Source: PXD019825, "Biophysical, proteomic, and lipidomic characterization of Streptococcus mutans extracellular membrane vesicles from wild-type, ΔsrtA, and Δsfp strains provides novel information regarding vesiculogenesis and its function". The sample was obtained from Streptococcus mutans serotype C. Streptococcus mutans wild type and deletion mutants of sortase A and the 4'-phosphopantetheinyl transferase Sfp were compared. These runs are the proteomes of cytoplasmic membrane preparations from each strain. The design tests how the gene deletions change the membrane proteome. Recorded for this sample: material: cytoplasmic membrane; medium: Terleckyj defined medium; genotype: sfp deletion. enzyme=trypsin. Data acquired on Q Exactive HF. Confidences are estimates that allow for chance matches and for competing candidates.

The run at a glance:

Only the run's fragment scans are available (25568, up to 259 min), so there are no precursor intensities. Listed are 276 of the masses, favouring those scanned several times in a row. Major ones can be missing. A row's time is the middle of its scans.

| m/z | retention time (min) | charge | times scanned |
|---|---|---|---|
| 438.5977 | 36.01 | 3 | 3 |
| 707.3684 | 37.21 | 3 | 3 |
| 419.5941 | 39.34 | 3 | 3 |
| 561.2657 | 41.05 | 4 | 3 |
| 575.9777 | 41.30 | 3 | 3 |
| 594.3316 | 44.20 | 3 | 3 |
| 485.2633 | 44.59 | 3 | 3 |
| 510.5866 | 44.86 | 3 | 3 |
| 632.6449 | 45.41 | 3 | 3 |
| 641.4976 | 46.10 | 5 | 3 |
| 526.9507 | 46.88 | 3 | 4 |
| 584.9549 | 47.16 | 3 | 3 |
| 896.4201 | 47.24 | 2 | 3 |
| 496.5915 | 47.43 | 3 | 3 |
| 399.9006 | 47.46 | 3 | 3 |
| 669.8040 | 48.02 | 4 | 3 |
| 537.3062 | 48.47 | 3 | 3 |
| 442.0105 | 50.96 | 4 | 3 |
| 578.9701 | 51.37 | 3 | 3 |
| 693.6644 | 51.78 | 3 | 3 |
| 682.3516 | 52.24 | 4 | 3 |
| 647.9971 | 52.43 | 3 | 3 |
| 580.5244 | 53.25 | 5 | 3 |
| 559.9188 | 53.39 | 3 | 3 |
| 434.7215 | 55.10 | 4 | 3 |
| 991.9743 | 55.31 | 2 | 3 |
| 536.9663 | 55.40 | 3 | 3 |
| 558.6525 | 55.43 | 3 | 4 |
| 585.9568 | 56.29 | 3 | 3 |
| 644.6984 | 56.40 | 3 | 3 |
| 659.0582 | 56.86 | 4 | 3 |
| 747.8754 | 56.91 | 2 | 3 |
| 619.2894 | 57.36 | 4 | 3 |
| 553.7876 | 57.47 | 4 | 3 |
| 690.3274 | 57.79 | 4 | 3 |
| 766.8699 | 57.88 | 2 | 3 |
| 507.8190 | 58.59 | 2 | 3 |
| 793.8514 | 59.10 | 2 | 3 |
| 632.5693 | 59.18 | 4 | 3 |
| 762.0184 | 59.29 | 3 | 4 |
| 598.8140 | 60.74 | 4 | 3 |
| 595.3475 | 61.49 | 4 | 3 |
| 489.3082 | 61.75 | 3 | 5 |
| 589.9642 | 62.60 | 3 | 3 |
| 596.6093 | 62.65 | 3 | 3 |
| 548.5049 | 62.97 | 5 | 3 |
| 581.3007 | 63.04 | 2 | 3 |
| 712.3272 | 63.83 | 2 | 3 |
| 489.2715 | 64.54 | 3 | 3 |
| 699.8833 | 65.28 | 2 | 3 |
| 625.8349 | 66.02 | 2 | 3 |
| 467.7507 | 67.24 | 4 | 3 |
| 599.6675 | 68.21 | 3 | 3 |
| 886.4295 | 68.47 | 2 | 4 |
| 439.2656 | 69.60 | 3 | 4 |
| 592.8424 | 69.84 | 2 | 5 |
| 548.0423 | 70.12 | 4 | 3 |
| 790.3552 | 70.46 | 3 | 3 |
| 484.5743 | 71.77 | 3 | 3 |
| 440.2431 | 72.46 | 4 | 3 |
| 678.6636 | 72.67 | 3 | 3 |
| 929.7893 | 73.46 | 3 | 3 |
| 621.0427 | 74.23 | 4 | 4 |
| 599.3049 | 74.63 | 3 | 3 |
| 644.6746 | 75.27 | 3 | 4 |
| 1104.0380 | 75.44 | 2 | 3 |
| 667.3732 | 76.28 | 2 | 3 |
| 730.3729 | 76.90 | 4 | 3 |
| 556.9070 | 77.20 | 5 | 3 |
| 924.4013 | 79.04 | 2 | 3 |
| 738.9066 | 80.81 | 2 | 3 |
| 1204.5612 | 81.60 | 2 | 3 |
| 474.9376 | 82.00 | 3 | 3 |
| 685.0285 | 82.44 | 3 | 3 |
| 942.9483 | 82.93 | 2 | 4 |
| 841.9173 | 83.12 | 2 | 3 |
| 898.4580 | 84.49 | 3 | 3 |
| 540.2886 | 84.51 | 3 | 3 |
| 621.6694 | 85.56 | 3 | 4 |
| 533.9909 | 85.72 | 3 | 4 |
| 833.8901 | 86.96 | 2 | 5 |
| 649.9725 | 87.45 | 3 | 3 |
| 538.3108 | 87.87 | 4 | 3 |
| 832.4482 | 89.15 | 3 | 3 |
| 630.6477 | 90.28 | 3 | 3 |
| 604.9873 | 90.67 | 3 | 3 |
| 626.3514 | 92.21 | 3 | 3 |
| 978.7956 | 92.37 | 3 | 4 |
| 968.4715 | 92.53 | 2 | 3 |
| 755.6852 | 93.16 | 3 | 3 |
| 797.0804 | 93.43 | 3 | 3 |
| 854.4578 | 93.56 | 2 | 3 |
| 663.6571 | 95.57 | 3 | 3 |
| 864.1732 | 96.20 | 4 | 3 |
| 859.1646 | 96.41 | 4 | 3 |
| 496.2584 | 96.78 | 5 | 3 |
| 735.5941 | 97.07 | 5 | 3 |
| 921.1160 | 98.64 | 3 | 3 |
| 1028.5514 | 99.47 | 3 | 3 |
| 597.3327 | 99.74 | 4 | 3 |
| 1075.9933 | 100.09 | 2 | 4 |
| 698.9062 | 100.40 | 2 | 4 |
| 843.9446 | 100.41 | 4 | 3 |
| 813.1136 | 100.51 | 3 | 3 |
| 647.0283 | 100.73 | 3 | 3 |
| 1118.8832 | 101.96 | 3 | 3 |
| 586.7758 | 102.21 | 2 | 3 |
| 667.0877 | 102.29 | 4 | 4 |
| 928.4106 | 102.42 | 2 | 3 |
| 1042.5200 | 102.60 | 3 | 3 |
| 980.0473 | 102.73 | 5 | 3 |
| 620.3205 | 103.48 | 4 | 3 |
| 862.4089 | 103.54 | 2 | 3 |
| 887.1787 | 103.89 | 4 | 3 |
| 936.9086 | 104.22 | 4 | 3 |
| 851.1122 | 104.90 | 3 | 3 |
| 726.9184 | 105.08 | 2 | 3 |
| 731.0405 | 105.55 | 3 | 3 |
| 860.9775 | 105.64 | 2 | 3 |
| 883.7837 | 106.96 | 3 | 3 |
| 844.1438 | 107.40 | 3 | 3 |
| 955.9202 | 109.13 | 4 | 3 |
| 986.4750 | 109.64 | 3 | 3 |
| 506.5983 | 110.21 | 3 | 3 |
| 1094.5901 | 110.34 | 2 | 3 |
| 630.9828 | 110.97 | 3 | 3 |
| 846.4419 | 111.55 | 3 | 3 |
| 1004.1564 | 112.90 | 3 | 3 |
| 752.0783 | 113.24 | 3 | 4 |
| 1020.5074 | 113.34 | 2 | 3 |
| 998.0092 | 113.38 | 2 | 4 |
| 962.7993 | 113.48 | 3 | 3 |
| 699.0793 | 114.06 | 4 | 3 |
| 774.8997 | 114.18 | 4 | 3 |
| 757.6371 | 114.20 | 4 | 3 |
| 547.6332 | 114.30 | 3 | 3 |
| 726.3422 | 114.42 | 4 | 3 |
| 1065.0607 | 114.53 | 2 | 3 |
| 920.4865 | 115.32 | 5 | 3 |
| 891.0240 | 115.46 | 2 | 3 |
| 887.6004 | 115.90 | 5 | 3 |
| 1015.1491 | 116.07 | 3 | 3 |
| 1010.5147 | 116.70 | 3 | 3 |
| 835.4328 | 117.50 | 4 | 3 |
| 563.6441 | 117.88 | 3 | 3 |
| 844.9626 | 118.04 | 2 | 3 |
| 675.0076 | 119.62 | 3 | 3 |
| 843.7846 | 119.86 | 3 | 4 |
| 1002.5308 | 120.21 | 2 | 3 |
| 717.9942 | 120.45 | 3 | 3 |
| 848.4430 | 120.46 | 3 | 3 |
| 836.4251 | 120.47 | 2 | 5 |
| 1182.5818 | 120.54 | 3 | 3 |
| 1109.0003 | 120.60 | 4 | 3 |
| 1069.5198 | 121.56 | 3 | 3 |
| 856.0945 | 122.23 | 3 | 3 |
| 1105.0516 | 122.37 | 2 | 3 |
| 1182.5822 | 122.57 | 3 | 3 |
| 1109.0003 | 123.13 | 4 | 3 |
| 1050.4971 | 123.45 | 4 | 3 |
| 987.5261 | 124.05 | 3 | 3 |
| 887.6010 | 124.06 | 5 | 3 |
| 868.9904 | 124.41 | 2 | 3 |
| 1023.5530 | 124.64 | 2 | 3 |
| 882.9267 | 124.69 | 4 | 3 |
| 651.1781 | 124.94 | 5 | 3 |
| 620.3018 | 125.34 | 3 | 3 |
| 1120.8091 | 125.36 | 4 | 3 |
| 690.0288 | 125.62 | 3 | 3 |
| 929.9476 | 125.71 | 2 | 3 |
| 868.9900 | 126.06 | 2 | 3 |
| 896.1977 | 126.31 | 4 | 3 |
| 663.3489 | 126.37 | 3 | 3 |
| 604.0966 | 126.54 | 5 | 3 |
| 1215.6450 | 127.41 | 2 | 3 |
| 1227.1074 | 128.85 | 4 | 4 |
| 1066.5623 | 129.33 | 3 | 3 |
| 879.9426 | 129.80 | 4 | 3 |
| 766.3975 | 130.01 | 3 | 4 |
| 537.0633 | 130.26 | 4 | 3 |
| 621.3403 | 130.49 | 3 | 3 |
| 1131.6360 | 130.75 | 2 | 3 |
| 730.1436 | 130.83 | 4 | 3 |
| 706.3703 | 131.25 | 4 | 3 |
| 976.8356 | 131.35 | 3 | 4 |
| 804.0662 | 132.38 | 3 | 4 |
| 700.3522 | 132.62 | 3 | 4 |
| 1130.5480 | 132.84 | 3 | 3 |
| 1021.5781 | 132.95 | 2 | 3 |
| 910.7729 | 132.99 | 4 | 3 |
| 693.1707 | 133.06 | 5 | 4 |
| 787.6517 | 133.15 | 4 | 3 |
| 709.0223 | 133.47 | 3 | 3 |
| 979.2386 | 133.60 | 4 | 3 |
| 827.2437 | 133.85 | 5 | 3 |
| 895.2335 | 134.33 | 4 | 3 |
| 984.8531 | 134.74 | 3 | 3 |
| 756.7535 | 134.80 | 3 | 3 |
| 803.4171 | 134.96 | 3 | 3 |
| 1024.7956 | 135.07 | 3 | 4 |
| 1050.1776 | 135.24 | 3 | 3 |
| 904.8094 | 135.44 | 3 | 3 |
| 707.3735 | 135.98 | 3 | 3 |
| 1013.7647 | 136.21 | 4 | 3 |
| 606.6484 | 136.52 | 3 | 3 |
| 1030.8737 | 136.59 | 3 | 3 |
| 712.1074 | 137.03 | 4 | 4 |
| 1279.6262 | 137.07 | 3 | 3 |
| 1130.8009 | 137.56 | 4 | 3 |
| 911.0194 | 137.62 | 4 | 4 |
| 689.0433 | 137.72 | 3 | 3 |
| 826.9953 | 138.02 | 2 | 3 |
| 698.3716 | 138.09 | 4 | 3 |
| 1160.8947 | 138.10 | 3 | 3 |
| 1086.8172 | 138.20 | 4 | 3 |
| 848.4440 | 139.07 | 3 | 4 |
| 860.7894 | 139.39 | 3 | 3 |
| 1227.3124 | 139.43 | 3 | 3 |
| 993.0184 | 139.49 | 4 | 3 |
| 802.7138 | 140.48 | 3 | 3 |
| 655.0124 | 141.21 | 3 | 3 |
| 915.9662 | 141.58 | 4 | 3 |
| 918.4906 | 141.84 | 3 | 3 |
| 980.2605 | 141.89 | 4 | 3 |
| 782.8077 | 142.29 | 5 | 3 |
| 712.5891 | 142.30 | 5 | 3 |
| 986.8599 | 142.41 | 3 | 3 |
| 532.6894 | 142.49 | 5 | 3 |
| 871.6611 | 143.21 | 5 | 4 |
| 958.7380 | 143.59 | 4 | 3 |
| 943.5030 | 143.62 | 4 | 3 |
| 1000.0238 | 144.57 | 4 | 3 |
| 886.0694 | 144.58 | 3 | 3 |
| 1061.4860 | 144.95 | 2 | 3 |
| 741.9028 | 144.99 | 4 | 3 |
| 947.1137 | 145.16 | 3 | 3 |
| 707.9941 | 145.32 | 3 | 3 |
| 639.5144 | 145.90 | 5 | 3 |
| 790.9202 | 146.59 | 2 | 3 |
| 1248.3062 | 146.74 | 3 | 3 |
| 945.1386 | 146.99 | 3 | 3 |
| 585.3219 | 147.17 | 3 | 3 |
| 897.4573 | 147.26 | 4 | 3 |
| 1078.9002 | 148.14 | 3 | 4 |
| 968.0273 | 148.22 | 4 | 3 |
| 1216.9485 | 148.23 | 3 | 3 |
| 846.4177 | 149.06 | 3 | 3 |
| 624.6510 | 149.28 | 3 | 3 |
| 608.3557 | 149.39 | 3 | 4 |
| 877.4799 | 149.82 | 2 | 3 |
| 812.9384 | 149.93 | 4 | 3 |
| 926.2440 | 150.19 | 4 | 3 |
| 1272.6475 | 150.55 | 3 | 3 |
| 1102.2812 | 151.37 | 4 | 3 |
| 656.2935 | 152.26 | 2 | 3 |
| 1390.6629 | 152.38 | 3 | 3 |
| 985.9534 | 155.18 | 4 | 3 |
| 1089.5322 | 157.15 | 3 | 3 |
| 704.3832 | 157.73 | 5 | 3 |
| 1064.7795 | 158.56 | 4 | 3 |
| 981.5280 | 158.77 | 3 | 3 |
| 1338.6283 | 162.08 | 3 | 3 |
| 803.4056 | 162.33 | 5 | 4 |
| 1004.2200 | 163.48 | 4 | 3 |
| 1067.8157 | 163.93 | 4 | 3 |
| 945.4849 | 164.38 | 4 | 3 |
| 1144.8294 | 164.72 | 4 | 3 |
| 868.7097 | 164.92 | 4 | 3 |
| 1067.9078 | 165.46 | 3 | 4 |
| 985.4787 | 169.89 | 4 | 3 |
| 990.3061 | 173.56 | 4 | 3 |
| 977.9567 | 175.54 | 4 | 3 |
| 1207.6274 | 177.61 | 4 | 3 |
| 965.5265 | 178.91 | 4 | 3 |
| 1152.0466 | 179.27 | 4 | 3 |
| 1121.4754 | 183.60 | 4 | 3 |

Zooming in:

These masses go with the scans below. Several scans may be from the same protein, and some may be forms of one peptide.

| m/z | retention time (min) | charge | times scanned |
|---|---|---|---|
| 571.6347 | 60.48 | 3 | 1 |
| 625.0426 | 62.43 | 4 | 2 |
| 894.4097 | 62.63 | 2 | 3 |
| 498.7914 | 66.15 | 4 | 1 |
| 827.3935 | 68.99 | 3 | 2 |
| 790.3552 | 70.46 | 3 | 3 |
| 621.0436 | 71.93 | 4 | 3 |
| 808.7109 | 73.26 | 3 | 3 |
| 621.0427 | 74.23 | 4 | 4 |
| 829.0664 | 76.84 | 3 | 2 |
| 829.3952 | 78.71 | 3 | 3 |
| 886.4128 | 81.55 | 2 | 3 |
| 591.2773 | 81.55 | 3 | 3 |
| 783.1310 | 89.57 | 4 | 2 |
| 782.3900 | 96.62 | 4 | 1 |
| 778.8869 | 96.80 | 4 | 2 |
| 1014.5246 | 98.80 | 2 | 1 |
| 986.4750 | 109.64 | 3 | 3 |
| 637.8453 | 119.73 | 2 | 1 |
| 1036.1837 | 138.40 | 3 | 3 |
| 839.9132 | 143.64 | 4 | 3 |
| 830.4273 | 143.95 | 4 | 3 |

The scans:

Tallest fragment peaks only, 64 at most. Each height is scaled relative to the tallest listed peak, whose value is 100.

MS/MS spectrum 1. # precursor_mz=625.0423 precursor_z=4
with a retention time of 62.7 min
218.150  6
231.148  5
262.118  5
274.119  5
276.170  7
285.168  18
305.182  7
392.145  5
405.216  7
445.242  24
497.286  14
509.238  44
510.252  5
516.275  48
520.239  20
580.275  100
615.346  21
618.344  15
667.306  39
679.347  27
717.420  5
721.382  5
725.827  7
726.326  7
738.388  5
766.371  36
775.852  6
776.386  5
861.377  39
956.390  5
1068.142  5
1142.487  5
First choice: KFEDFVFNDNHGVN(+0.98)GPVAGM(+15.99)SAK
Conf.: 0.50
Lower-ranked matches: KFEDFVFNDN(+0.98)HGVNGPVAGM(+15.99)SAK (0.25); KFEDFVFN(+0.98)DNHGVNGPVAGM(+15.99)SAK (0.20)
Explained peaks, taking the likeliest candidate: 218.150 y2, 262.118 int FN, 276.170 b2, 305.182 y3, 392.145 int FED, 405.216 b3, 445.242 y5-CH4SO, 509.238 y5, 516.275 y6-CH4SO, 520.239 b4, 580.275 y6, 615.346 y7-CH4SO, 667.306 b5, 679.347 y7, 725.827 b12(2+), 726.326 b12(2+) iso1, 766.371 b6, 776.386 y8, 861.377 b15(2+)

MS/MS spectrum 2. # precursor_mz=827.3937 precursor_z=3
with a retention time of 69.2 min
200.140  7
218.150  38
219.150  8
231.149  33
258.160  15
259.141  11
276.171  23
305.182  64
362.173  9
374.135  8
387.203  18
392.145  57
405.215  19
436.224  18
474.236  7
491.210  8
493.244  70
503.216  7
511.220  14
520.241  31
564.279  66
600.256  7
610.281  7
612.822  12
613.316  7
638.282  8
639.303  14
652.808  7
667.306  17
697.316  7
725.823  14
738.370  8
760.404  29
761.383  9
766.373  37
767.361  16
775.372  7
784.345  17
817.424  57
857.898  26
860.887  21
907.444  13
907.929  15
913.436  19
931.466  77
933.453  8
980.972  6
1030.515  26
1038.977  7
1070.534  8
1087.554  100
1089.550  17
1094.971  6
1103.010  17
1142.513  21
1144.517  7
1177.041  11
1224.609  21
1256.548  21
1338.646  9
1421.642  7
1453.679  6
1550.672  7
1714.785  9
First choice: KFEDFVFNDNHGVNGPVAGMSAK
Conf.: 0.99
Lower-ranked matches: none in contention
Explained peaks: 200.140 y2-H2O, 218.150 y2, 258.160 b2-H2O, 259.141 b2-NH3, 276.171 b2, 305.182 y3, 362.173 int DFV, 374.135 int FED-H2O, 387.203 b3-H2O, 392.145 int FED, 405.215 b3, 436.224 y4, 491.210 int EDFV, 493.244 y5, 503.216 b4-NH3, 520.241 b4, 564.279 y6, 612.822 y13(2+), 667.306 b5, 697.316 b11(2+), 725.823 b12(2+), 760.404 y8, 766.373 b6, 775.372 b13(2+), 817.424 y9, 857.898 y17(2+), 860.887 b15(2+), 907.444 y18(2+), 913.436 b7, 931.466 y10, 980.972 y19(2+), 1030.515 y11, 1070.534 y12-NH3, 1087.554 y12, 1103.010 y21(2+), 1142.513 b9, 1224.609 y13, 1256.548 b10, 1338.646 y14, 1453.679 y15, 1550.672 y16-NH3, 1714.785 y17

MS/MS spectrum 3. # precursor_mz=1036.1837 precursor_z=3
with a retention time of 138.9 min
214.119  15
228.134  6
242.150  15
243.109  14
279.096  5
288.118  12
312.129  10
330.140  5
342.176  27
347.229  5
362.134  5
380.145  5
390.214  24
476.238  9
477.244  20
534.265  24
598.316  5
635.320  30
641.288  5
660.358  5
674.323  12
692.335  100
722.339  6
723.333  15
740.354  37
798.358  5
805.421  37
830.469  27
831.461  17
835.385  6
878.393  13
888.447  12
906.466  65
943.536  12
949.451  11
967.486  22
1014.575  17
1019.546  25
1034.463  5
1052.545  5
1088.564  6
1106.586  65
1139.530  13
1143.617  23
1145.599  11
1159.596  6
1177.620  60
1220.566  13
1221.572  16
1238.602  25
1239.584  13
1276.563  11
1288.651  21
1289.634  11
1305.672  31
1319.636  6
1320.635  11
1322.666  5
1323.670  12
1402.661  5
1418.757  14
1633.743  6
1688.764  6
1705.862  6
First choice: VNQPDSVGGIGDVYTDALQASLTLGTGSWGK
Conf.: 0.99
Lower-ranked matches: none in contention
Explained peaks: 214.119 b2, 228.134 int GGI, 242.150 int LQ, 243.109 int NQ, 288.118 int TDA, 342.176 b3, 362.134 int YTD-H2O, 380.145 int YTD, 390.214 y3, 477.244 y4, 534.265 y5, 635.320 y6, 641.288 b6, 674.323 y7-H2O, 692.335 y7, 722.339 b7-H2O, 723.333 b7-NH3, 740.354 b7, 805.421 y8, 888.447 y9-H2O, 906.466 y9, 967.486 b10, 1019.546 y10, 1088.564 y11-H2O, 1106.586 y11, 1139.530 b12, 1159.596 y12-H2O, 1177.620 y12, 1220.566 b13-H2O, 1221.572 b13-NH3, 1238.602 b13, 1288.651 y13-NH3, 1305.672 y13, 1418.757 y14, 1688.764 b17, 1705.862 y17

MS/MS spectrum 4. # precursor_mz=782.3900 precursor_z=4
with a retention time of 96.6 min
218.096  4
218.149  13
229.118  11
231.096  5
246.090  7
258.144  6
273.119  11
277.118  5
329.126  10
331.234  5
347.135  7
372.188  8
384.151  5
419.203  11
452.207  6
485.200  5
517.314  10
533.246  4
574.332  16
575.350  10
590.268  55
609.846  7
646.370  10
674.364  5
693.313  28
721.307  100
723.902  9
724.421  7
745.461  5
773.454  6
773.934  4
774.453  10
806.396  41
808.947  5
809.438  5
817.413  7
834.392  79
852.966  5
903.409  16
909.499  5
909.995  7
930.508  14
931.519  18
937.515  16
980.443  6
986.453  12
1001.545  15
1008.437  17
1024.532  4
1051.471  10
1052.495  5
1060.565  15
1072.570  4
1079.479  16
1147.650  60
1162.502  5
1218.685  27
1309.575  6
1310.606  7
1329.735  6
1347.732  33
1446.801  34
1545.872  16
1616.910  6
First choice: RFDNGMIC(+71.04)ATENSAVVEAPIYKEWLAK
Conf.: 0.90
Lower-ranked matches: none in contention
Explained peaks: 218.096 int C(+71.04)A-CO, 218.149 y2, 229.118 int VE, 231.096 int TE, 246.090 int C(+71.04)A, 258.144 int KE, 273.119 int NSA, 329.126 int C(+71.04)AT-H2O, 331.234 y3, 347.135 int C(+71.04)AT, 372.188 int NSAV, 419.203 b3, 517.314 y4, 533.246 b4, 574.332 y9(2+), 590.268 b5, 609.846 y10(2+), 674.364 y11(2+), 693.313 a6, 721.307 b6, 723.902 y12(2+), 774.453 y6, 806.396 a7, 808.947 y14(2+), 834.392 b7, 909.499 y16(2+), 909.995 y16(2+) iso1, 937.515 y7, 980.443 a8, 1008.437 b8, 1024.532 y18(2+), 1079.479 b9, 1147.650 y9, 1162.502 b10-H2O, 1218.685 y10, 1309.575 b11, 1329.735 y11-H2O, 1347.732 y11, 1446.801 y12, 1545.872 y13, 1616.910 y14

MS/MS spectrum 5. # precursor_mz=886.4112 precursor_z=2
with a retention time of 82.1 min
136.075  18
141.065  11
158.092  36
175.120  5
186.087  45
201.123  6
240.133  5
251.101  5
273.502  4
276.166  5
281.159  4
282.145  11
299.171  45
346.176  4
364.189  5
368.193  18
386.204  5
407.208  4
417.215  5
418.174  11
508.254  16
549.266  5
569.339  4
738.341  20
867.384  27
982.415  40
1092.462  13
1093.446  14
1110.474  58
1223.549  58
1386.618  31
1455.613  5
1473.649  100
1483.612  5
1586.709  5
First choice: NAISYLQDETETMTR
Conf.: 0.99
Lower-ranked matches: none in contention
Explained peaks: 136.075 Imm-Y, 158.092 a2, 175.120 y1, 186.087 b2, 201.123 int IS, 251.101 int SY, 276.166 y2, 281.159 b3-H2O, 282.145 b3-NH3, 299.171 b3, 346.176 int ISY-H2O, 364.189 int ISY, 368.193 b4-H2O, 386.204 b4, 407.208 y3, 508.254 y4, 549.266 b5, 738.341 y6, 867.384 y7, 982.415 y8, 1092.462 y9-H2O, 1093.446 y9-NH3, 1110.474 y9, 1223.549 y10, 1386.618 y11, 1473.649 y12

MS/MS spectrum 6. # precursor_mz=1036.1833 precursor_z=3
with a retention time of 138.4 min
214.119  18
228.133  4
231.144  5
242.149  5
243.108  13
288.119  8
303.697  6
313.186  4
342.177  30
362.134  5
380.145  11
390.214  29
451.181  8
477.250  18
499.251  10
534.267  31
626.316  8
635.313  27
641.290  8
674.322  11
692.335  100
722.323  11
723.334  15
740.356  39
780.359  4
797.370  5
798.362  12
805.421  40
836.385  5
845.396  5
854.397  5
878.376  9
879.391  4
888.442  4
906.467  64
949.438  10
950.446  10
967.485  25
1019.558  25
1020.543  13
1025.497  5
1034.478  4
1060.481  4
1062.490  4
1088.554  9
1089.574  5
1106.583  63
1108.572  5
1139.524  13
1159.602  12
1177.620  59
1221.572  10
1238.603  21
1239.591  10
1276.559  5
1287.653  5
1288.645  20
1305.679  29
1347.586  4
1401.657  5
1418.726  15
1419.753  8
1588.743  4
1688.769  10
Same precursor as scan 3. The peaks in common include that scan's y6, y7, y8, y9, y10, y11, y12 and y13.
First choice: VNQPDSVGGIGDVYTDALQASLTLGTGSWGK
Conf.: 0.99
Lower-ranked matches: none in contention
Explained peaks: 214.119 b2, 228.133 int GGI, 242.149 int LQ, 243.108 int NQ, 288.119 int TDA, 313.186 int ALQ, 342.177 b3, 362.134 int YTD-H2O, 380.145 int YTD, 390.214 y3, 451.181 int YTDA, 477.250 y4, 534.267 y5, 635.313 y6, 641.290 b6, 674.322 y7-H2O, 692.335 y7, 723.334 b7-NH3, 740.356 b7, 780.359 b8-NH3, 805.421 y8, 836.385 b9-H2O, 854.397 b9, 906.467 y9, 967.485 b10, 1019.558 y10, 1106.583 y11, 1139.524 b12, 1159.602 y12-H2O, 1177.620 y12, 1221.572 b13-NH3, 1238.603 b13, 1288.645 y13-NH3, 1305.679 y13, 1401.657 b14, 1688.769 b17

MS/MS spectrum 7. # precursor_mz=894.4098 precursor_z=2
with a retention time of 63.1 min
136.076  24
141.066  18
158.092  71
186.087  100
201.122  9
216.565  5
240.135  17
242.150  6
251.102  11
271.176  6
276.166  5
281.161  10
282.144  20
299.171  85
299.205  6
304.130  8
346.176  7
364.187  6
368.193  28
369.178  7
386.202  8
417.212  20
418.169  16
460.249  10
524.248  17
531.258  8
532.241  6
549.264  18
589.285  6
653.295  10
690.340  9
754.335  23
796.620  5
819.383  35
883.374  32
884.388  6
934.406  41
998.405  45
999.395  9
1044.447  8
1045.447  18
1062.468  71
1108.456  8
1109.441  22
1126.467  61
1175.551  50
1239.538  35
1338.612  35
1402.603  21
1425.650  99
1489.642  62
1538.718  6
Relative to scan 5, this peptide measures about 16.00 Da heavier. Recurring here: that scan's b2, b3, b4, b5 and y2. Moved by the same mass: that scan's y4 to 524.248, y6 to 754.335, y7 to 883.374, y8 to 998.405, y9 to 1126.467.
First choice: NAISYLQDETETM(+15.99)TR
Conf.: 0.99
Lower-ranked matches: none in contention
Explained peaks: 136.076 Imm-Y, 158.092 a2, 186.087 b2, 201.122 int IS, 242.150 int LQ, 251.102 int SY, 271.176 a3, 276.166 y2, 281.161 b3-H2O, 282.144 b3-NH3, 299.171 b3, 346.176 int ISY-H2O, 364.187 int ISY, 368.193 b4-H2O, 369.178 b4-NH3, 386.202 b4, 460.249 y4-CH4SO, 524.248 y4, 531.258 b5-H2O, 532.241 b5-NH3, 549.264 b5, 653.295 y5, 690.340 y6-CH4SO, 754.335 y6, 819.383 y7-CH4SO, 883.374 y7, 934.406 y8-CH4SO, 998.405 y8, 1062.468 y9-CH4SO, 1108.456 y9-H2O, 1109.441 y9-NH3, 1126.467 y9, 1175.551 y10-CH4SO, 1239.538 y10, 1338.612 y11-CH4SO, 1402.603 y11, 1425.650 y12-CH4SO, 1489.642 y12, 1538.718 y13-CH4SO

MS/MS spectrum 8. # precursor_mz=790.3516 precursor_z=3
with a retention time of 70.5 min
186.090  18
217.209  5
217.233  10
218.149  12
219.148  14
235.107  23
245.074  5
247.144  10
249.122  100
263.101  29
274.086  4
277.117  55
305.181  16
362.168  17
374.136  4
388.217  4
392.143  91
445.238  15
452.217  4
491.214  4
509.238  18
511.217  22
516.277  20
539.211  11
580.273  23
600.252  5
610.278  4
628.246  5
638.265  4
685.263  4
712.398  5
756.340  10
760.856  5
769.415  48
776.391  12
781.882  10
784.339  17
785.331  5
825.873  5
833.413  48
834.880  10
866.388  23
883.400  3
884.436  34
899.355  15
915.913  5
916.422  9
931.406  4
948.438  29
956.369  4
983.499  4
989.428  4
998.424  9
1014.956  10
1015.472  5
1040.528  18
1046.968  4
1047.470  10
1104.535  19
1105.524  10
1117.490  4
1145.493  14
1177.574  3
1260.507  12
First choice: FEDFVFNDNHGVN(+0.98)GPVAGM(+15.99)SAK
Conf.: 0.99
Lower-ranked matches: none in contention
Explained peaks: 218.149 y2, 219.148 int FV-CO, 235.107 int DF-CO, 245.074 int ED, 247.144 int FV, 249.122 a2, 263.101 int DF, 277.117 b2, 305.181 y3, 362.168 int DFV, 374.136 b3-H2O, 388.217 y4-CH4SO, 392.143 b3, 445.238 y5-CH4SO, 452.217 y4, 491.214 int EDFV, 509.238 y5, 511.217 a4, 516.277 y6-CH4SO, 539.211 b4, 580.273 y6, 712.398 y8-CH4SO, 769.415 y9-CH4SO, 776.391 y8, 784.339 precursor-H2O(3+), 833.413 y9, 866.388 y17(2+), 915.913 y18(2+), 916.422 y18(2+) iso1, 931.406 y10-NH3, 948.438 y10, 1040.528 y12-CH4SO, 1046.968 y20(2+), 1047.470 y20(2+) iso1, 1104.535 y12

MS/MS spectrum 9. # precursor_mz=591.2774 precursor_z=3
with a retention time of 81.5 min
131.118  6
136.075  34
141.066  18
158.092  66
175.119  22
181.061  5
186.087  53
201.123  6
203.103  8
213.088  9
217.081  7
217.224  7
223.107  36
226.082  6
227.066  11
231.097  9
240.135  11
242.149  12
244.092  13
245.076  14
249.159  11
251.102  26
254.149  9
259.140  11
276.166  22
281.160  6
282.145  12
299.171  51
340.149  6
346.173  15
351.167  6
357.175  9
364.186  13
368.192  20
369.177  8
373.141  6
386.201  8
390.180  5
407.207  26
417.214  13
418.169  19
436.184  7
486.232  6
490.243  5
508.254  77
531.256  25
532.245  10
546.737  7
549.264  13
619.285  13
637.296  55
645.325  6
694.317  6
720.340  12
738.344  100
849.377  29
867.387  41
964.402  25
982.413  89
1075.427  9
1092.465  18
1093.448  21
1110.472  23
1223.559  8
Same neutral mass as scan 5, in a different charge state. Shared peaks include scan 5's y2, y3, y4, y6, y7, y8, y9 and y10.
First choice: NAISYLQDETETMTR
Conf.: 0.99
Lower-ranked matches: none in contention
Explained peaks: 136.075 Imm-Y, 158.092 a2, 175.119 y1, 186.087 b2, 201.123 int IS, 203.103 int ET-CO, 213.088 int ET-H2O, 217.081 int DE-CO, 223.107 int SY-CO, 227.066 int DE-H2O, 231.097 int ET, 242.149 int LQ, 244.092 int QD, 245.076 int DE, 251.102 int SY, 259.140 y2-NH3, 276.166 y2, 281.160 b3-H2O, 282.145 b3-NH3, 299.171 b3, 346.173 int ISY-H2O, 357.175 int LQD, 364.186 int ISY, 368.192 b4-H2O, 369.177 b4-NH3, 386.201 b4, 390.180 y3-NH3, 407.207 y3, 490.243 y4-H2O, 508.254 y4, 531.256 b5-H2O, 532.245 b5-NH3, 546.737 y9-H2O(2+), 549.264 b5, 619.285 y5-H2O, 637.296 y5, 645.325 b6-NH3, 720.340 y6-H2O, 738.344 y6, 849.377 y7-H2O, 867.387 y7, 964.402 y8-H2O, 982.413 y8, 1092.465 y9-H2O, 1093.448 y9-NH3, 1110.472 y9, 1223.559 y10

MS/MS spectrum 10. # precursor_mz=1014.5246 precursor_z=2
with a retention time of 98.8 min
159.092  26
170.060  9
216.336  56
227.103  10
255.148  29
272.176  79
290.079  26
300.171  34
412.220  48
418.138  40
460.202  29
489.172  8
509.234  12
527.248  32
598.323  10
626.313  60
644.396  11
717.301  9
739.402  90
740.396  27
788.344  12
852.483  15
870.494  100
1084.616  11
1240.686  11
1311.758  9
First choice: WIC(+57.02)EQAGVTLPEGKDVLL
Conf.: 0.90
Lower-ranked matches: none in contention
Explained peaks: 159.092 Imm-W, 227.103 int PE, 272.176 a2, 290.079 int C(+57.02)E, 300.171 b2, 412.220 int PEGK, 418.138 int C(+57.02)EQ, 460.202 b3, 527.248 int PEGKD, 626.313 int PEGKDV, 644.396 y6, 717.301 b5, 788.344 b6, 852.483 y8-H2O, 870.494 y8, 1084.616 y10, 1311.758 y13

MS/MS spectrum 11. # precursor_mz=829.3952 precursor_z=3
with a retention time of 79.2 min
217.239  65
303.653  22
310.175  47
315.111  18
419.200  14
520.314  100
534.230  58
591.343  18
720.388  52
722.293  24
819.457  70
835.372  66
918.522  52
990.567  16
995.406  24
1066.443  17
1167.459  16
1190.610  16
First choice: RFDN(+0.98)GMIC(+57.02)ATENSAVVEAPIYK
Conf.: 0.98
Lower-ranked matches: none in contention
Explained peaks: 310.175 y2, 419.200 b3, 520.314 y4, 534.230 b4, 591.343 y5, 720.388 y6, 722.293 b6, 819.457 y7, 835.372 b7, 918.522 y8, 995.406 b8, 1066.443 b9

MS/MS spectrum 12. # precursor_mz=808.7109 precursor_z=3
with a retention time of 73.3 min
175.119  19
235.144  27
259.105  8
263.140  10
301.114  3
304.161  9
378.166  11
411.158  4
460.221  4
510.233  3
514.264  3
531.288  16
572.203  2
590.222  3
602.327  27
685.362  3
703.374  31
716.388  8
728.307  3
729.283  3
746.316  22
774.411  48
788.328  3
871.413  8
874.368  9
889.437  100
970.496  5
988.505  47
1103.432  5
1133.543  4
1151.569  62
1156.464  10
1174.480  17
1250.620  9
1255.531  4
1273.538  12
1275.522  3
First choice: SGNPSM(+15.99)GVGAGN(+0.98)GAVYVDATANLER
Conf.: 0.90
Lower-ranked matches: none in contention
Explained peaks: 175.119 y1, 235.144 int VY-CO, 259.105 b3, 263.140 int VY, 301.114 int GAGN(+0.98), 304.161 y2, 378.166 int YVD, 514.264 y4-NH3, 531.288 y4, 590.222 b6, 602.327 y5, 685.362 y6-H2O, 703.374 y6, 728.307 b8-H2O, 729.283 b8-NH3, 746.316 b8, 774.411 y7, 874.368 b10, 889.437 y8, 970.496 y9-H2O, 988.505 y9, 1103.432 b13, 1151.569 y10, 1156.464 b14-H2O, 1174.480 b14, 1255.531 b15-H2O, 1273.538 b15

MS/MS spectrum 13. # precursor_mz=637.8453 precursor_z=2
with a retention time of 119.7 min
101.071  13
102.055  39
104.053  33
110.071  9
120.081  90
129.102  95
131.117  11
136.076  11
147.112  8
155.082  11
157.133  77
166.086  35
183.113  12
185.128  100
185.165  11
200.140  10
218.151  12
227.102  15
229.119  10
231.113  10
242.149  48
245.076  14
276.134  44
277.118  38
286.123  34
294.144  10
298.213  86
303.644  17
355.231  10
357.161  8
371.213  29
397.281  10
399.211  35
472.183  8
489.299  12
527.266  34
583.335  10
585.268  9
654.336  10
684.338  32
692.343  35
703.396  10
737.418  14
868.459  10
First choice: AIIVADPGMLQF
Conf.: 0.99
Lower-ranked matches: none in contention
Explained peaks: 101.071 Imm-Q, 104.053 Imm-M, 120.081 Imm-F, 155.082 int PG, 157.133 a2, 166.086 y1, 185.128 b2, 242.149 int LQ, 276.134 y2-H2O, 277.118 y2-NH3, 286.123 int PGM, 294.144 y2, 298.213 b3, 397.281 b4, 527.266 int PGMLQ, 692.343 y6, 737.418 b8, 868.459 b9

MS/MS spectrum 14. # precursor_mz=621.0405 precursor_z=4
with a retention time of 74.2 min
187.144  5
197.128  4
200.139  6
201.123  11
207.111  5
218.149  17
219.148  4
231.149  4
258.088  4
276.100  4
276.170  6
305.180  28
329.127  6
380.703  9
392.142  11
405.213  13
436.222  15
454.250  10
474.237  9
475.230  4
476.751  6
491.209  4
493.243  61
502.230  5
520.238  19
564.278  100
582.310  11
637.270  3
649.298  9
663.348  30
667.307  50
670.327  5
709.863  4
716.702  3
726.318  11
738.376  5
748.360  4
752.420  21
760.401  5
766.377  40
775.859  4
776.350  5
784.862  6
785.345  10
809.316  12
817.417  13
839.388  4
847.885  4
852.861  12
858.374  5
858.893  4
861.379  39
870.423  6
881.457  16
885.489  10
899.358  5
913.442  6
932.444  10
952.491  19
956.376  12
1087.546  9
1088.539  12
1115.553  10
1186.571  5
Compared with scan 2, this peptide measures about 0.97 Da heavier. Recurring here: that scan's b7, y2, y3, y4, y5, y6, y8 and y9. Moved by the same mass, divided by the ion's charge: that scan's b15(2+) to 861.379, y10 to 932.444, y12 to 1088.539.
First choice: KFEDFVFNDNHGVN(+0.98)GPVAGMSAK
Conf.: 0.95
Lower-ranked matches: none in contention
Explained peaks: 197.128 int PV, 200.139 y2-H2O, 201.123 y2-NH3, 218.149 y2, 258.088 int GMS-H2O, 276.100 int GMS, 276.170 b2, 305.180 y3, 380.703 y8(2+), 392.142 int FED, 405.213 b3, 436.222 y4, 475.230 y5-H2O, 491.209 int EDFV, 493.243 y5, 502.230 b4-H2O, 520.238 b4, 564.278 y6, 649.298 b5-H2O, 663.348 y7, 667.307 b5, 670.327 y14(2+), 738.376 a6, 748.360 b6-H2O, 760.401 y8, 766.377 b6, 775.859 y16-H2O(2+), 776.350 y16-NH3(2+), 784.862 y16(2+), 817.417 y9, 852.861 b15-NH3(2+), 861.379 b15(2+), 913.442 b7, 932.444 y10, 1088.539 y12

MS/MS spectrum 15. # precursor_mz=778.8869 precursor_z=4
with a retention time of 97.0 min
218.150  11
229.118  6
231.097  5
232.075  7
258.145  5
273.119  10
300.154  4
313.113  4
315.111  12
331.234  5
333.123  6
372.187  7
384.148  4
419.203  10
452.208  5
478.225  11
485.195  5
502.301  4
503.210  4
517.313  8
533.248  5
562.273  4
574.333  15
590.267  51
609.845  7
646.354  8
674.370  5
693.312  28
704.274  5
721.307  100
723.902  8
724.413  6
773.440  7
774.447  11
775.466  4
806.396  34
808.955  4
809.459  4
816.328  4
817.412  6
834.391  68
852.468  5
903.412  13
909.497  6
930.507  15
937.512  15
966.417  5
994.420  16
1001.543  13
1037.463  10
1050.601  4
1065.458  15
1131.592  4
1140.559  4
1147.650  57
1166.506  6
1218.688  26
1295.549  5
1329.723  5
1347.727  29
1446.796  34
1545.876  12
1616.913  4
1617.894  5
Compared with scan 4, this peptide measures about 14.01 Da lighter. The peaks in common include scan 4's y11, y11(2+), y12, y12(2+), y13, y14, y14(2+) and y16(2+). Moved by the same mass: that scan's b8 to 994.420, b9 to 1065.458, b11 to 1295.549.
First choice: RFDNGMIC(+57.02)ATENSAVVEAPIYKEWLAK
Conf.: 0.99
Lower-ranked matches: none in contention
Explained peaks: 218.150 y2, 229.118 int VE, 231.097 int TE, 232.075 int C(+57.02)A, 258.145 int KE, 273.119 int NSA, 300.154 int VEA, 315.111 int C(+57.02)AT-H2O, 331.234 y3, 333.123 int C(+57.02)AT, 372.187 int NSAV, 419.203 b3, 502.301 int PIYK, 517.313 y4, 533.248 b4, 562.273 a5, 574.333 y9(2+), 590.267 b5, 609.845 y10(2+), 646.354 y5, 674.370 y11(2+), 693.312 a6, 721.307 b6, 723.902 y12(2+), 773.440 y13(2+), 774.447 y6, 806.396 a7, 808.955 y14(2+), 809.459 y14(2+) iso1, 834.391 b7, 852.468 y15(2+), 909.497 y16(2+), 937.512 y7, 994.420 b8, 1037.463 a9, 1050.601 y8, 1065.458 b9, 1147.650 y9, 1166.506 b10, 1218.688 y10, 1295.549 b11, 1329.723 y11-H2O, 1347.727 y11, 1446.796 y12, 1545.876 y13, 1616.913 y14

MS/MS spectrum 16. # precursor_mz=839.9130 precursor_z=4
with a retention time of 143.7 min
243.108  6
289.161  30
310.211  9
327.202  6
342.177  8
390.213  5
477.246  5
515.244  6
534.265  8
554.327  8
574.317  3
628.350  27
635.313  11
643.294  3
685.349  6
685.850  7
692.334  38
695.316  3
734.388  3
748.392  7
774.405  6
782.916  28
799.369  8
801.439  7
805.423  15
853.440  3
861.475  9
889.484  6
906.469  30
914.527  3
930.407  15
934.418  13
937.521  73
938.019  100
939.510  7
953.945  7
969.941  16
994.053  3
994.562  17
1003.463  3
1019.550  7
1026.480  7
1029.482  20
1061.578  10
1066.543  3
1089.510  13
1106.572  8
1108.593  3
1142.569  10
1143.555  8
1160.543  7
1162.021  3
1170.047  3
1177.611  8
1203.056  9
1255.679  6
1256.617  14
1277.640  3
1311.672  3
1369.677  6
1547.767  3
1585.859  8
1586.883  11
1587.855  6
Relative to scan 3, the neutral mass is about 250.09 Da heavier. Recurring here: that scan's y5, y6, y7, y8, y9, y10, y11 and y12.
First choice: VLVNQPDSVGGIGDVYTDALQASLTLGTGSWGK + a calcium ion in place of two protons (+37.947 Da) (site open)
Conf.: 0.90
Lower-ranked matches: none in contention
Explained peaks: 327.202 int LVN, 342.177 int VNQ, 390.213 y3, 477.246 y4, 534.265 y5, 554.327 b5, 635.313 y6, 692.334 y7, 748.392 b7-H2O, 805.423 y8, 853.440 b8, 906.469 y9, 953.945 y18(2+), 1003.463 y19(2+), 1019.550 y10, 1066.543 b11, 1089.510 y21(2+), 1106.572 y11, 1177.611 y12, 1203.056 y24(2+)

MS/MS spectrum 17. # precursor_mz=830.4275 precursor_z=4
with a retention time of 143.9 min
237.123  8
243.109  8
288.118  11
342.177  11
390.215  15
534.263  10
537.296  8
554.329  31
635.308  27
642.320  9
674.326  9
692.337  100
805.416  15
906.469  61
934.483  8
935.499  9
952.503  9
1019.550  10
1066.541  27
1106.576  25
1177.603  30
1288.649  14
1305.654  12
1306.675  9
Against scan 16, this peptide measures about 37.94 Da lighter. Shared peaks include scan 16's y5, y6, y7, y8, y9, y10, y11 and y12.
First choice: VLVNQPDSVGGIGDVYTDALQASLTLGTGSWGK
Conf.: 0.90
Lower-ranked matches: none in contention
Explained peaks: 243.109 int NQ, 288.118 int TDA, 342.177 int VNQ, 390.215 y3, 534.263 y5, 537.296 b5-NH3, 554.329 b5, 635.308 y6, 674.326 y7-H2O, 692.337 y7, 805.416 y8, 906.469 y9, 934.483 b9-H2O, 935.499 b9-NH3, 952.503 b9, 1019.550 y10, 1066.541 b11, 1106.576 y11, 1177.603 y12, 1288.649 y13-NH3, 1305.654 y13

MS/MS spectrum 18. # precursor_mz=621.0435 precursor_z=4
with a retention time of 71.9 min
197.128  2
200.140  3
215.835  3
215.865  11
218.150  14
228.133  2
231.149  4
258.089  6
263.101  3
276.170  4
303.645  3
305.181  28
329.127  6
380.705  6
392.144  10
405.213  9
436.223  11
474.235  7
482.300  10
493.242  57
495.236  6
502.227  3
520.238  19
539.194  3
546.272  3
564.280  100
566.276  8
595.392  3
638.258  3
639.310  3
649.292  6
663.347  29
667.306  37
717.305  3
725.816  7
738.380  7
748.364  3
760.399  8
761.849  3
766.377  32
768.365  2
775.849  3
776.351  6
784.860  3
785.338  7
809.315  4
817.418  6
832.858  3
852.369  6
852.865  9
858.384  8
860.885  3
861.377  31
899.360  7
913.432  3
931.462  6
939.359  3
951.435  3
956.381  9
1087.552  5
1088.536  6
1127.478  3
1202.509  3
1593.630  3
First choice: KFEDFVFNDN(+0.98)HGVNGPVAGMSAK
Conf.: 0.40
Lower-ranked matches: KFEDFVFN(+0.98)DNHGVNGPVAGMSAK (0.40); KFEDFVFNDNHGVN(+0.98)GPVAGMSAK (0.05)
Explained peaks, taking the likeliest candidate: 197.128 int PV, 200.140 y2-H2O, 218.150 y2, 228.133 int VAG, 263.101 int DF, 276.170 b2, 305.181 y3, 380.705 y8(2+), 392.144 int FED, 405.213 b3, 436.223 y4, 493.242 y5, 502.227 b4-H2O, 520.238 b4, 546.272 y6-H2O, 564.280 y6, 639.310 a5, 649.292 b5-H2O, 663.347 y7, 667.306 b5, 717.305 b12-H2O(2+), 738.380 a6, 748.364 b6-H2O, 760.399 y8, 766.377 b6, 775.849 b13(2+), 776.351 y16-NH3(2+), 784.860 y16(2+), 817.418 y9, 832.858 b14(2+), 852.369 b15-H2O(2+), 852.865 b15-NH3(2+), 858.384 y17(2+), 861.377 b15(2+), 913.432 b7, 931.462 y10, 1087.552 y12

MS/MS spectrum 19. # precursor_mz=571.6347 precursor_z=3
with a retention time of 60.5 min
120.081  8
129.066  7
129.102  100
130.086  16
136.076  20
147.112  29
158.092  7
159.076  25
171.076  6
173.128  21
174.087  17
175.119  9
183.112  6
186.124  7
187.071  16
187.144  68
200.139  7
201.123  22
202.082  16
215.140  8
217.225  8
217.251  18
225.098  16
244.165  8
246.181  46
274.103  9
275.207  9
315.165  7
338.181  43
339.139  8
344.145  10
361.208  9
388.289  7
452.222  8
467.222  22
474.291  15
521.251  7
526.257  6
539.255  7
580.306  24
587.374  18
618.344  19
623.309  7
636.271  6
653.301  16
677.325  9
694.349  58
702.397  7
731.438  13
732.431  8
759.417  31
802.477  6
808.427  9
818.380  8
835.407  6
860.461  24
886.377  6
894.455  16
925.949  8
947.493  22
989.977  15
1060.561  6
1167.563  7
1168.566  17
First choice: NSLSHNLSTGDLLN(+0.98)VK
Conf.: 0.98
Lower-ranked matches: none in contention
Explained peaks: 129.102 y1-H2O, 130.086 y1-NH3, 147.112 y1, 174.087 a2, 202.082 b2, 246.181 y2, 274.103 int TGD, 315.165 b3, 338.181 int LSH, 339.139 int SHN, 361.208 y3, 452.222 int LSHN, 474.291 y4, 521.251 b5-H2O, 539.255 b5, 587.374 y5, 636.271 b6-NH3, 653.301 b6, 702.397 y6, 759.417 y7, 835.407 b8-H2O, 860.461 y8, 947.493 y9

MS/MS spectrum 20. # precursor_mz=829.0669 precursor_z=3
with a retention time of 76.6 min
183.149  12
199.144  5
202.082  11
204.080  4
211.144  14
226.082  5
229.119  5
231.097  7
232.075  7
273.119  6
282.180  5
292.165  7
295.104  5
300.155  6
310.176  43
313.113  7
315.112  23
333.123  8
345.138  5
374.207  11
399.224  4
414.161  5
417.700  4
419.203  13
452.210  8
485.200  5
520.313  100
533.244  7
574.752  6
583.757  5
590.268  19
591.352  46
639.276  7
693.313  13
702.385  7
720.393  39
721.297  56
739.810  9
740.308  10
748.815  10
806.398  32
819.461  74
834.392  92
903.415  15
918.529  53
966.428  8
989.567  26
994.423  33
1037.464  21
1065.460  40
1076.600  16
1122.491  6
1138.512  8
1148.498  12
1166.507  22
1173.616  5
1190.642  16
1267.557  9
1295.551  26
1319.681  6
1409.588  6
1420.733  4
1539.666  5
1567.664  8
Against scan 11, this peptide measures about 0.98 Da lighter. Recurring here: scan 11's b3, y2, y4, y5, y6, y7 and y8. Shifted by that mass: that scan's b4 to 533.244, b7 to 834.392, b8 to 994.423, b9 to 1065.460.
First choice: RFDNGMIC(+57.02)ATENSAVVEAPIYK
Conf.: 0.99
Lower-ranked matches: none in contention
Explained peaks: 183.149 int PI-CO, 199.144 int VV, 202.082 int NS, 204.080 int C(+57.02)A-CO, 211.144 int PI, 229.119 int VE, 231.097 int TE, 232.075 int C(+57.02)A, 273.119 int NSA, 282.180 int API, 292.165 y2-H2O, 300.155 int VEA, 310.176 y2, 315.112 int C(+57.02)AT-H2O, 333.123 int C(+57.02)AT, 345.138 int TEN, 374.207 int PIY, 399.224 int AVVE, 417.700 b7(2+), 419.203 b3, 520.313 y4, 533.244 b4, 574.752 b10-H2O(2+), 583.757 b10(2+), 590.268 b5, 591.352 y5, 639.276 b11-H2O(2+), 702.385 y6-H2O, 720.393 y6, 739.810 b13-H2O(2+), 740.308 b13-NH3(2+), 748.815 b13(2+), 806.398 a7, 819.461 y7, 834.392 b7, 918.529 y8, 966.428 a8, 989.567 y9, 994.423 b8, 1037.464 a9, 1065.460 b9, 1076.600 y10, 1138.512 a10, 1148.498 b10-H2O, 1166.507 b10, 1173.616 y11-NH3, 1190.642 y11, 1267.557 a11, 1295.551 b11, 1319.681 y12, 1409.588 b12, 1420.733 y13, 1539.666 a14, 1567.664 b14

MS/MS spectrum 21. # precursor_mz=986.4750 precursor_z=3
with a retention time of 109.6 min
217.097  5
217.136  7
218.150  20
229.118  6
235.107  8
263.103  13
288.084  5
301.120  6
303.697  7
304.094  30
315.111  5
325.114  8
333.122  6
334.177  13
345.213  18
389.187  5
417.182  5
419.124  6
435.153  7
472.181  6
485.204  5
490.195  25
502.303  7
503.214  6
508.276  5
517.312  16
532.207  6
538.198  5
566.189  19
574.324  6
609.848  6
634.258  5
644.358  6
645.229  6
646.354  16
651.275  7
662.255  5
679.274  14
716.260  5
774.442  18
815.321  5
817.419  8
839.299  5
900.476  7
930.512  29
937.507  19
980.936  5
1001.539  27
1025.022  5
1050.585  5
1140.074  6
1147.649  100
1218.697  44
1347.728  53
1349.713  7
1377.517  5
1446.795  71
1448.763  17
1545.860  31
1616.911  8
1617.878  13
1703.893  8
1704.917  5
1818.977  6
Compared with scan 15, this peptide measures about 155.12 Da lighter. The peaks in common include that scan's y9, y9(2+), y10, y10(2+), y11, y12, y13 and y14. Moved by the same mass: scan 15's b5 to 435.153 (b4 here), b6 to 566.189 (b5 here), b7 to 679.274 (b6 here), b8 to 839.299 (b7 here).
First choice: FDN(+0.98)GMIC(+57.02)ATENSAVVEAPIYKEWLAK
Conf.: 0.95
Lower-ranked matches: none in contention
Explained peaks: 218.150 y2, 229.118 int VE, 235.107 a2, 263.103 b2, 288.084 int DN(+0.98)G, 304.094 int N(+0.98)GM, 315.111 int C(+57.02)AT-H2O, 333.122 int C(+57.02)AT, 417.182 int N(+0.98)GMI, 419.124 int DN(+0.98)GM, 435.153 b4, 502.303 int PIYK, 517.312 y4, 538.198 a5, 566.189 b5, 574.324 y9(2+), 609.848 y10(2+), 646.354 y5, 651.275 a6, 662.255 b6-NH3, 679.274 b6, 774.442 y6, 817.419 int PIYKEW, 839.299 b7, 900.476 y16-H2O(2+), 937.507 y7, 1050.585 y8, 1140.074 y20(2+), 1147.649 y9, 1218.697 y10, 1347.728 y11, 1446.795 y12, 1545.860 y13, 1616.911 y14

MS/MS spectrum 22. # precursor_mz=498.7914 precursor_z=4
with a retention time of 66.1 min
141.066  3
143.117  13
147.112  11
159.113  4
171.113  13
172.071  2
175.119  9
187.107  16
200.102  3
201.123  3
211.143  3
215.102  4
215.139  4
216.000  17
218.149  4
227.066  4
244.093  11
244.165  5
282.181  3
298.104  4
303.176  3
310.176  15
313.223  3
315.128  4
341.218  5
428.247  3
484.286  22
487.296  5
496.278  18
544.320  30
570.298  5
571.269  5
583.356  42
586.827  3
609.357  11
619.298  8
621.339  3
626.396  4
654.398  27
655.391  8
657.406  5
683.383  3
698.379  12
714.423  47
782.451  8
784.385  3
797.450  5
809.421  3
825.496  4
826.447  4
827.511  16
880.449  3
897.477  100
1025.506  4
First choice: IGEKLSSEKLSPLLSVYK as its M+1 isotope
Conf.: 0.90
Lower-ranked matches: none in contention
Explained peaks: 143.117 a2, 147.112 y1, 171.113 b2, 310.176 y2, 428.247 b4, 496.278 y4, 586.827 b11(2+), 609.357 y5, 683.383 b13-NH3(2+), 782.451 y14(2+)

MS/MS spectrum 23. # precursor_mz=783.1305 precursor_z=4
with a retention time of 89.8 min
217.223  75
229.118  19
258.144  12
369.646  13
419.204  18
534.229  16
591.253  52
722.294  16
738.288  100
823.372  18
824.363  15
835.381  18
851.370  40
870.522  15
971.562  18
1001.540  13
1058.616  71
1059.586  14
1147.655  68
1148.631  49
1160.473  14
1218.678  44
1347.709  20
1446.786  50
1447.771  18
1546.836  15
Against scan 15, the neutral mass is about 16.97 Da heavier. Recurring here: scan 15's b3, y9, y10, y11 and y12. Moved by the same mass: that scan's b6 to 738.288, b7 to 851.370.
First choice: RFDN(+0.98)GM(+15.99)IC(+57.02)ATENSAVVEAPIYKEWLAK
Conf.: 0.90
Lower-ranked matches: none in contention
Explained peaks: 229.118 int VE, 258.144 int KE, 369.646 b6(2+), 419.204 b3, 534.229 b4, 591.253 b5, 738.288 b6, 823.372 a7, 851.370 b7, 1147.655 y9, 1218.678 y10, 1347.709 y11, 1446.786 y12

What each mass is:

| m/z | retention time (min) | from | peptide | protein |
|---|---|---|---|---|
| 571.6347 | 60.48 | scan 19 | NSLSHNLSTGDLLN(+0.98)VK | adhE |
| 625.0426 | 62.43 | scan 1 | KFEDFVFNDNHGVN(+0.98)GPVAGM(+15.99)SAK (site uncertain) | adhE |
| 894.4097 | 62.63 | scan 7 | NAISYLQDETETM(+15.99)TR | adhE |
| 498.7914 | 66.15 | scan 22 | IGEKLSSEKLSPLLSVYK as its M+1 isotope | adhE |
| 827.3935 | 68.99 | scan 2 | KFEDFVFNDNHGVNGPVAGMSAK | adhE |
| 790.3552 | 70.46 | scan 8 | FEDFVFNDNHGVN(+0.98)GPVAGM(+15.99)SAK | adhE |
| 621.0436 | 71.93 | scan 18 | KFEDFVFNDN(+0.98)HGVNGPVAGMSAK (site uncertain) | adhE |
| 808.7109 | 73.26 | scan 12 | SGNPSM(+15.99)GVGAGN(+0.98)GAVYVDATANLER | adhE |
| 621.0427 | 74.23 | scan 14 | KFEDFVFNDNHGVN(+0.98)GPVAGMSAK | adhE |
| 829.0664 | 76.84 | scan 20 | RFDNGMIC(+57.02)ATENSAVVEAPIYK | adhE |
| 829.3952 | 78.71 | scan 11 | RFDN(+0.98)GMIC(+57.02)ATENSAVVEAPIYK | adhE |
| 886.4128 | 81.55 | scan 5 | NAISYLQDETETMTR | adhE |
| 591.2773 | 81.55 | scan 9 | NAISYLQDETETMTR | adhE |
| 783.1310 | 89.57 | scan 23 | RFDN(+0.98)GM(+15.99)IC(+57.02)ATENSAVVEAPIYKEWLAK | adhE |
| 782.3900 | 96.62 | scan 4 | RFDNGMIC(+71.04)ATENSAVVEAPIYKEWLAK | adhE |
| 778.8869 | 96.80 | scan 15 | RFDNGMIC(+57.02)ATENSAVVEAPIYKEWLAK | adhE |
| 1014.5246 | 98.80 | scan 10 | WIC(+57.02)EQAGVTLPEGKDVLL | adhE |
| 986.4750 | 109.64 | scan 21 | FDN(+0.98)GMIC(+57.02)ATENSAVVEAPIYKEWLAK | adhE |
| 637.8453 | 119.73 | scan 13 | AIIVADPGMLQF | adhE |
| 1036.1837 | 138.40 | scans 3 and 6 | VNQPDSVGGIGDVYTDALQASLTLGTGSWGK | adhE |
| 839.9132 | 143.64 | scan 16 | VLVNQPDSVGGIGDVYTDALQASLTLGTGSWGK, carrying a calcium ion in place of two protons (+37.947 Da) at an undetermined site | adhE |
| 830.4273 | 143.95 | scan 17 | VLVNQPDSVGGIGDVYTDALQASLTLGTGSWGK | adhE |

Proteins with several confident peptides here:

- Scans 1, 2, 3, 4, 5, 6, 7, 8, 9, 10, 11, 12, 13, 14, 15, 16, 17, 18, 19, 20, 21, 22 and 23: 13 peptides of Aldehyde-alcohol dehydrogenase (adhE, A0AAX1K2M4). These scans cover residues 216-240, 250-276, 292-332, 340-357, 405-453 and 476-502 of its 889 residues.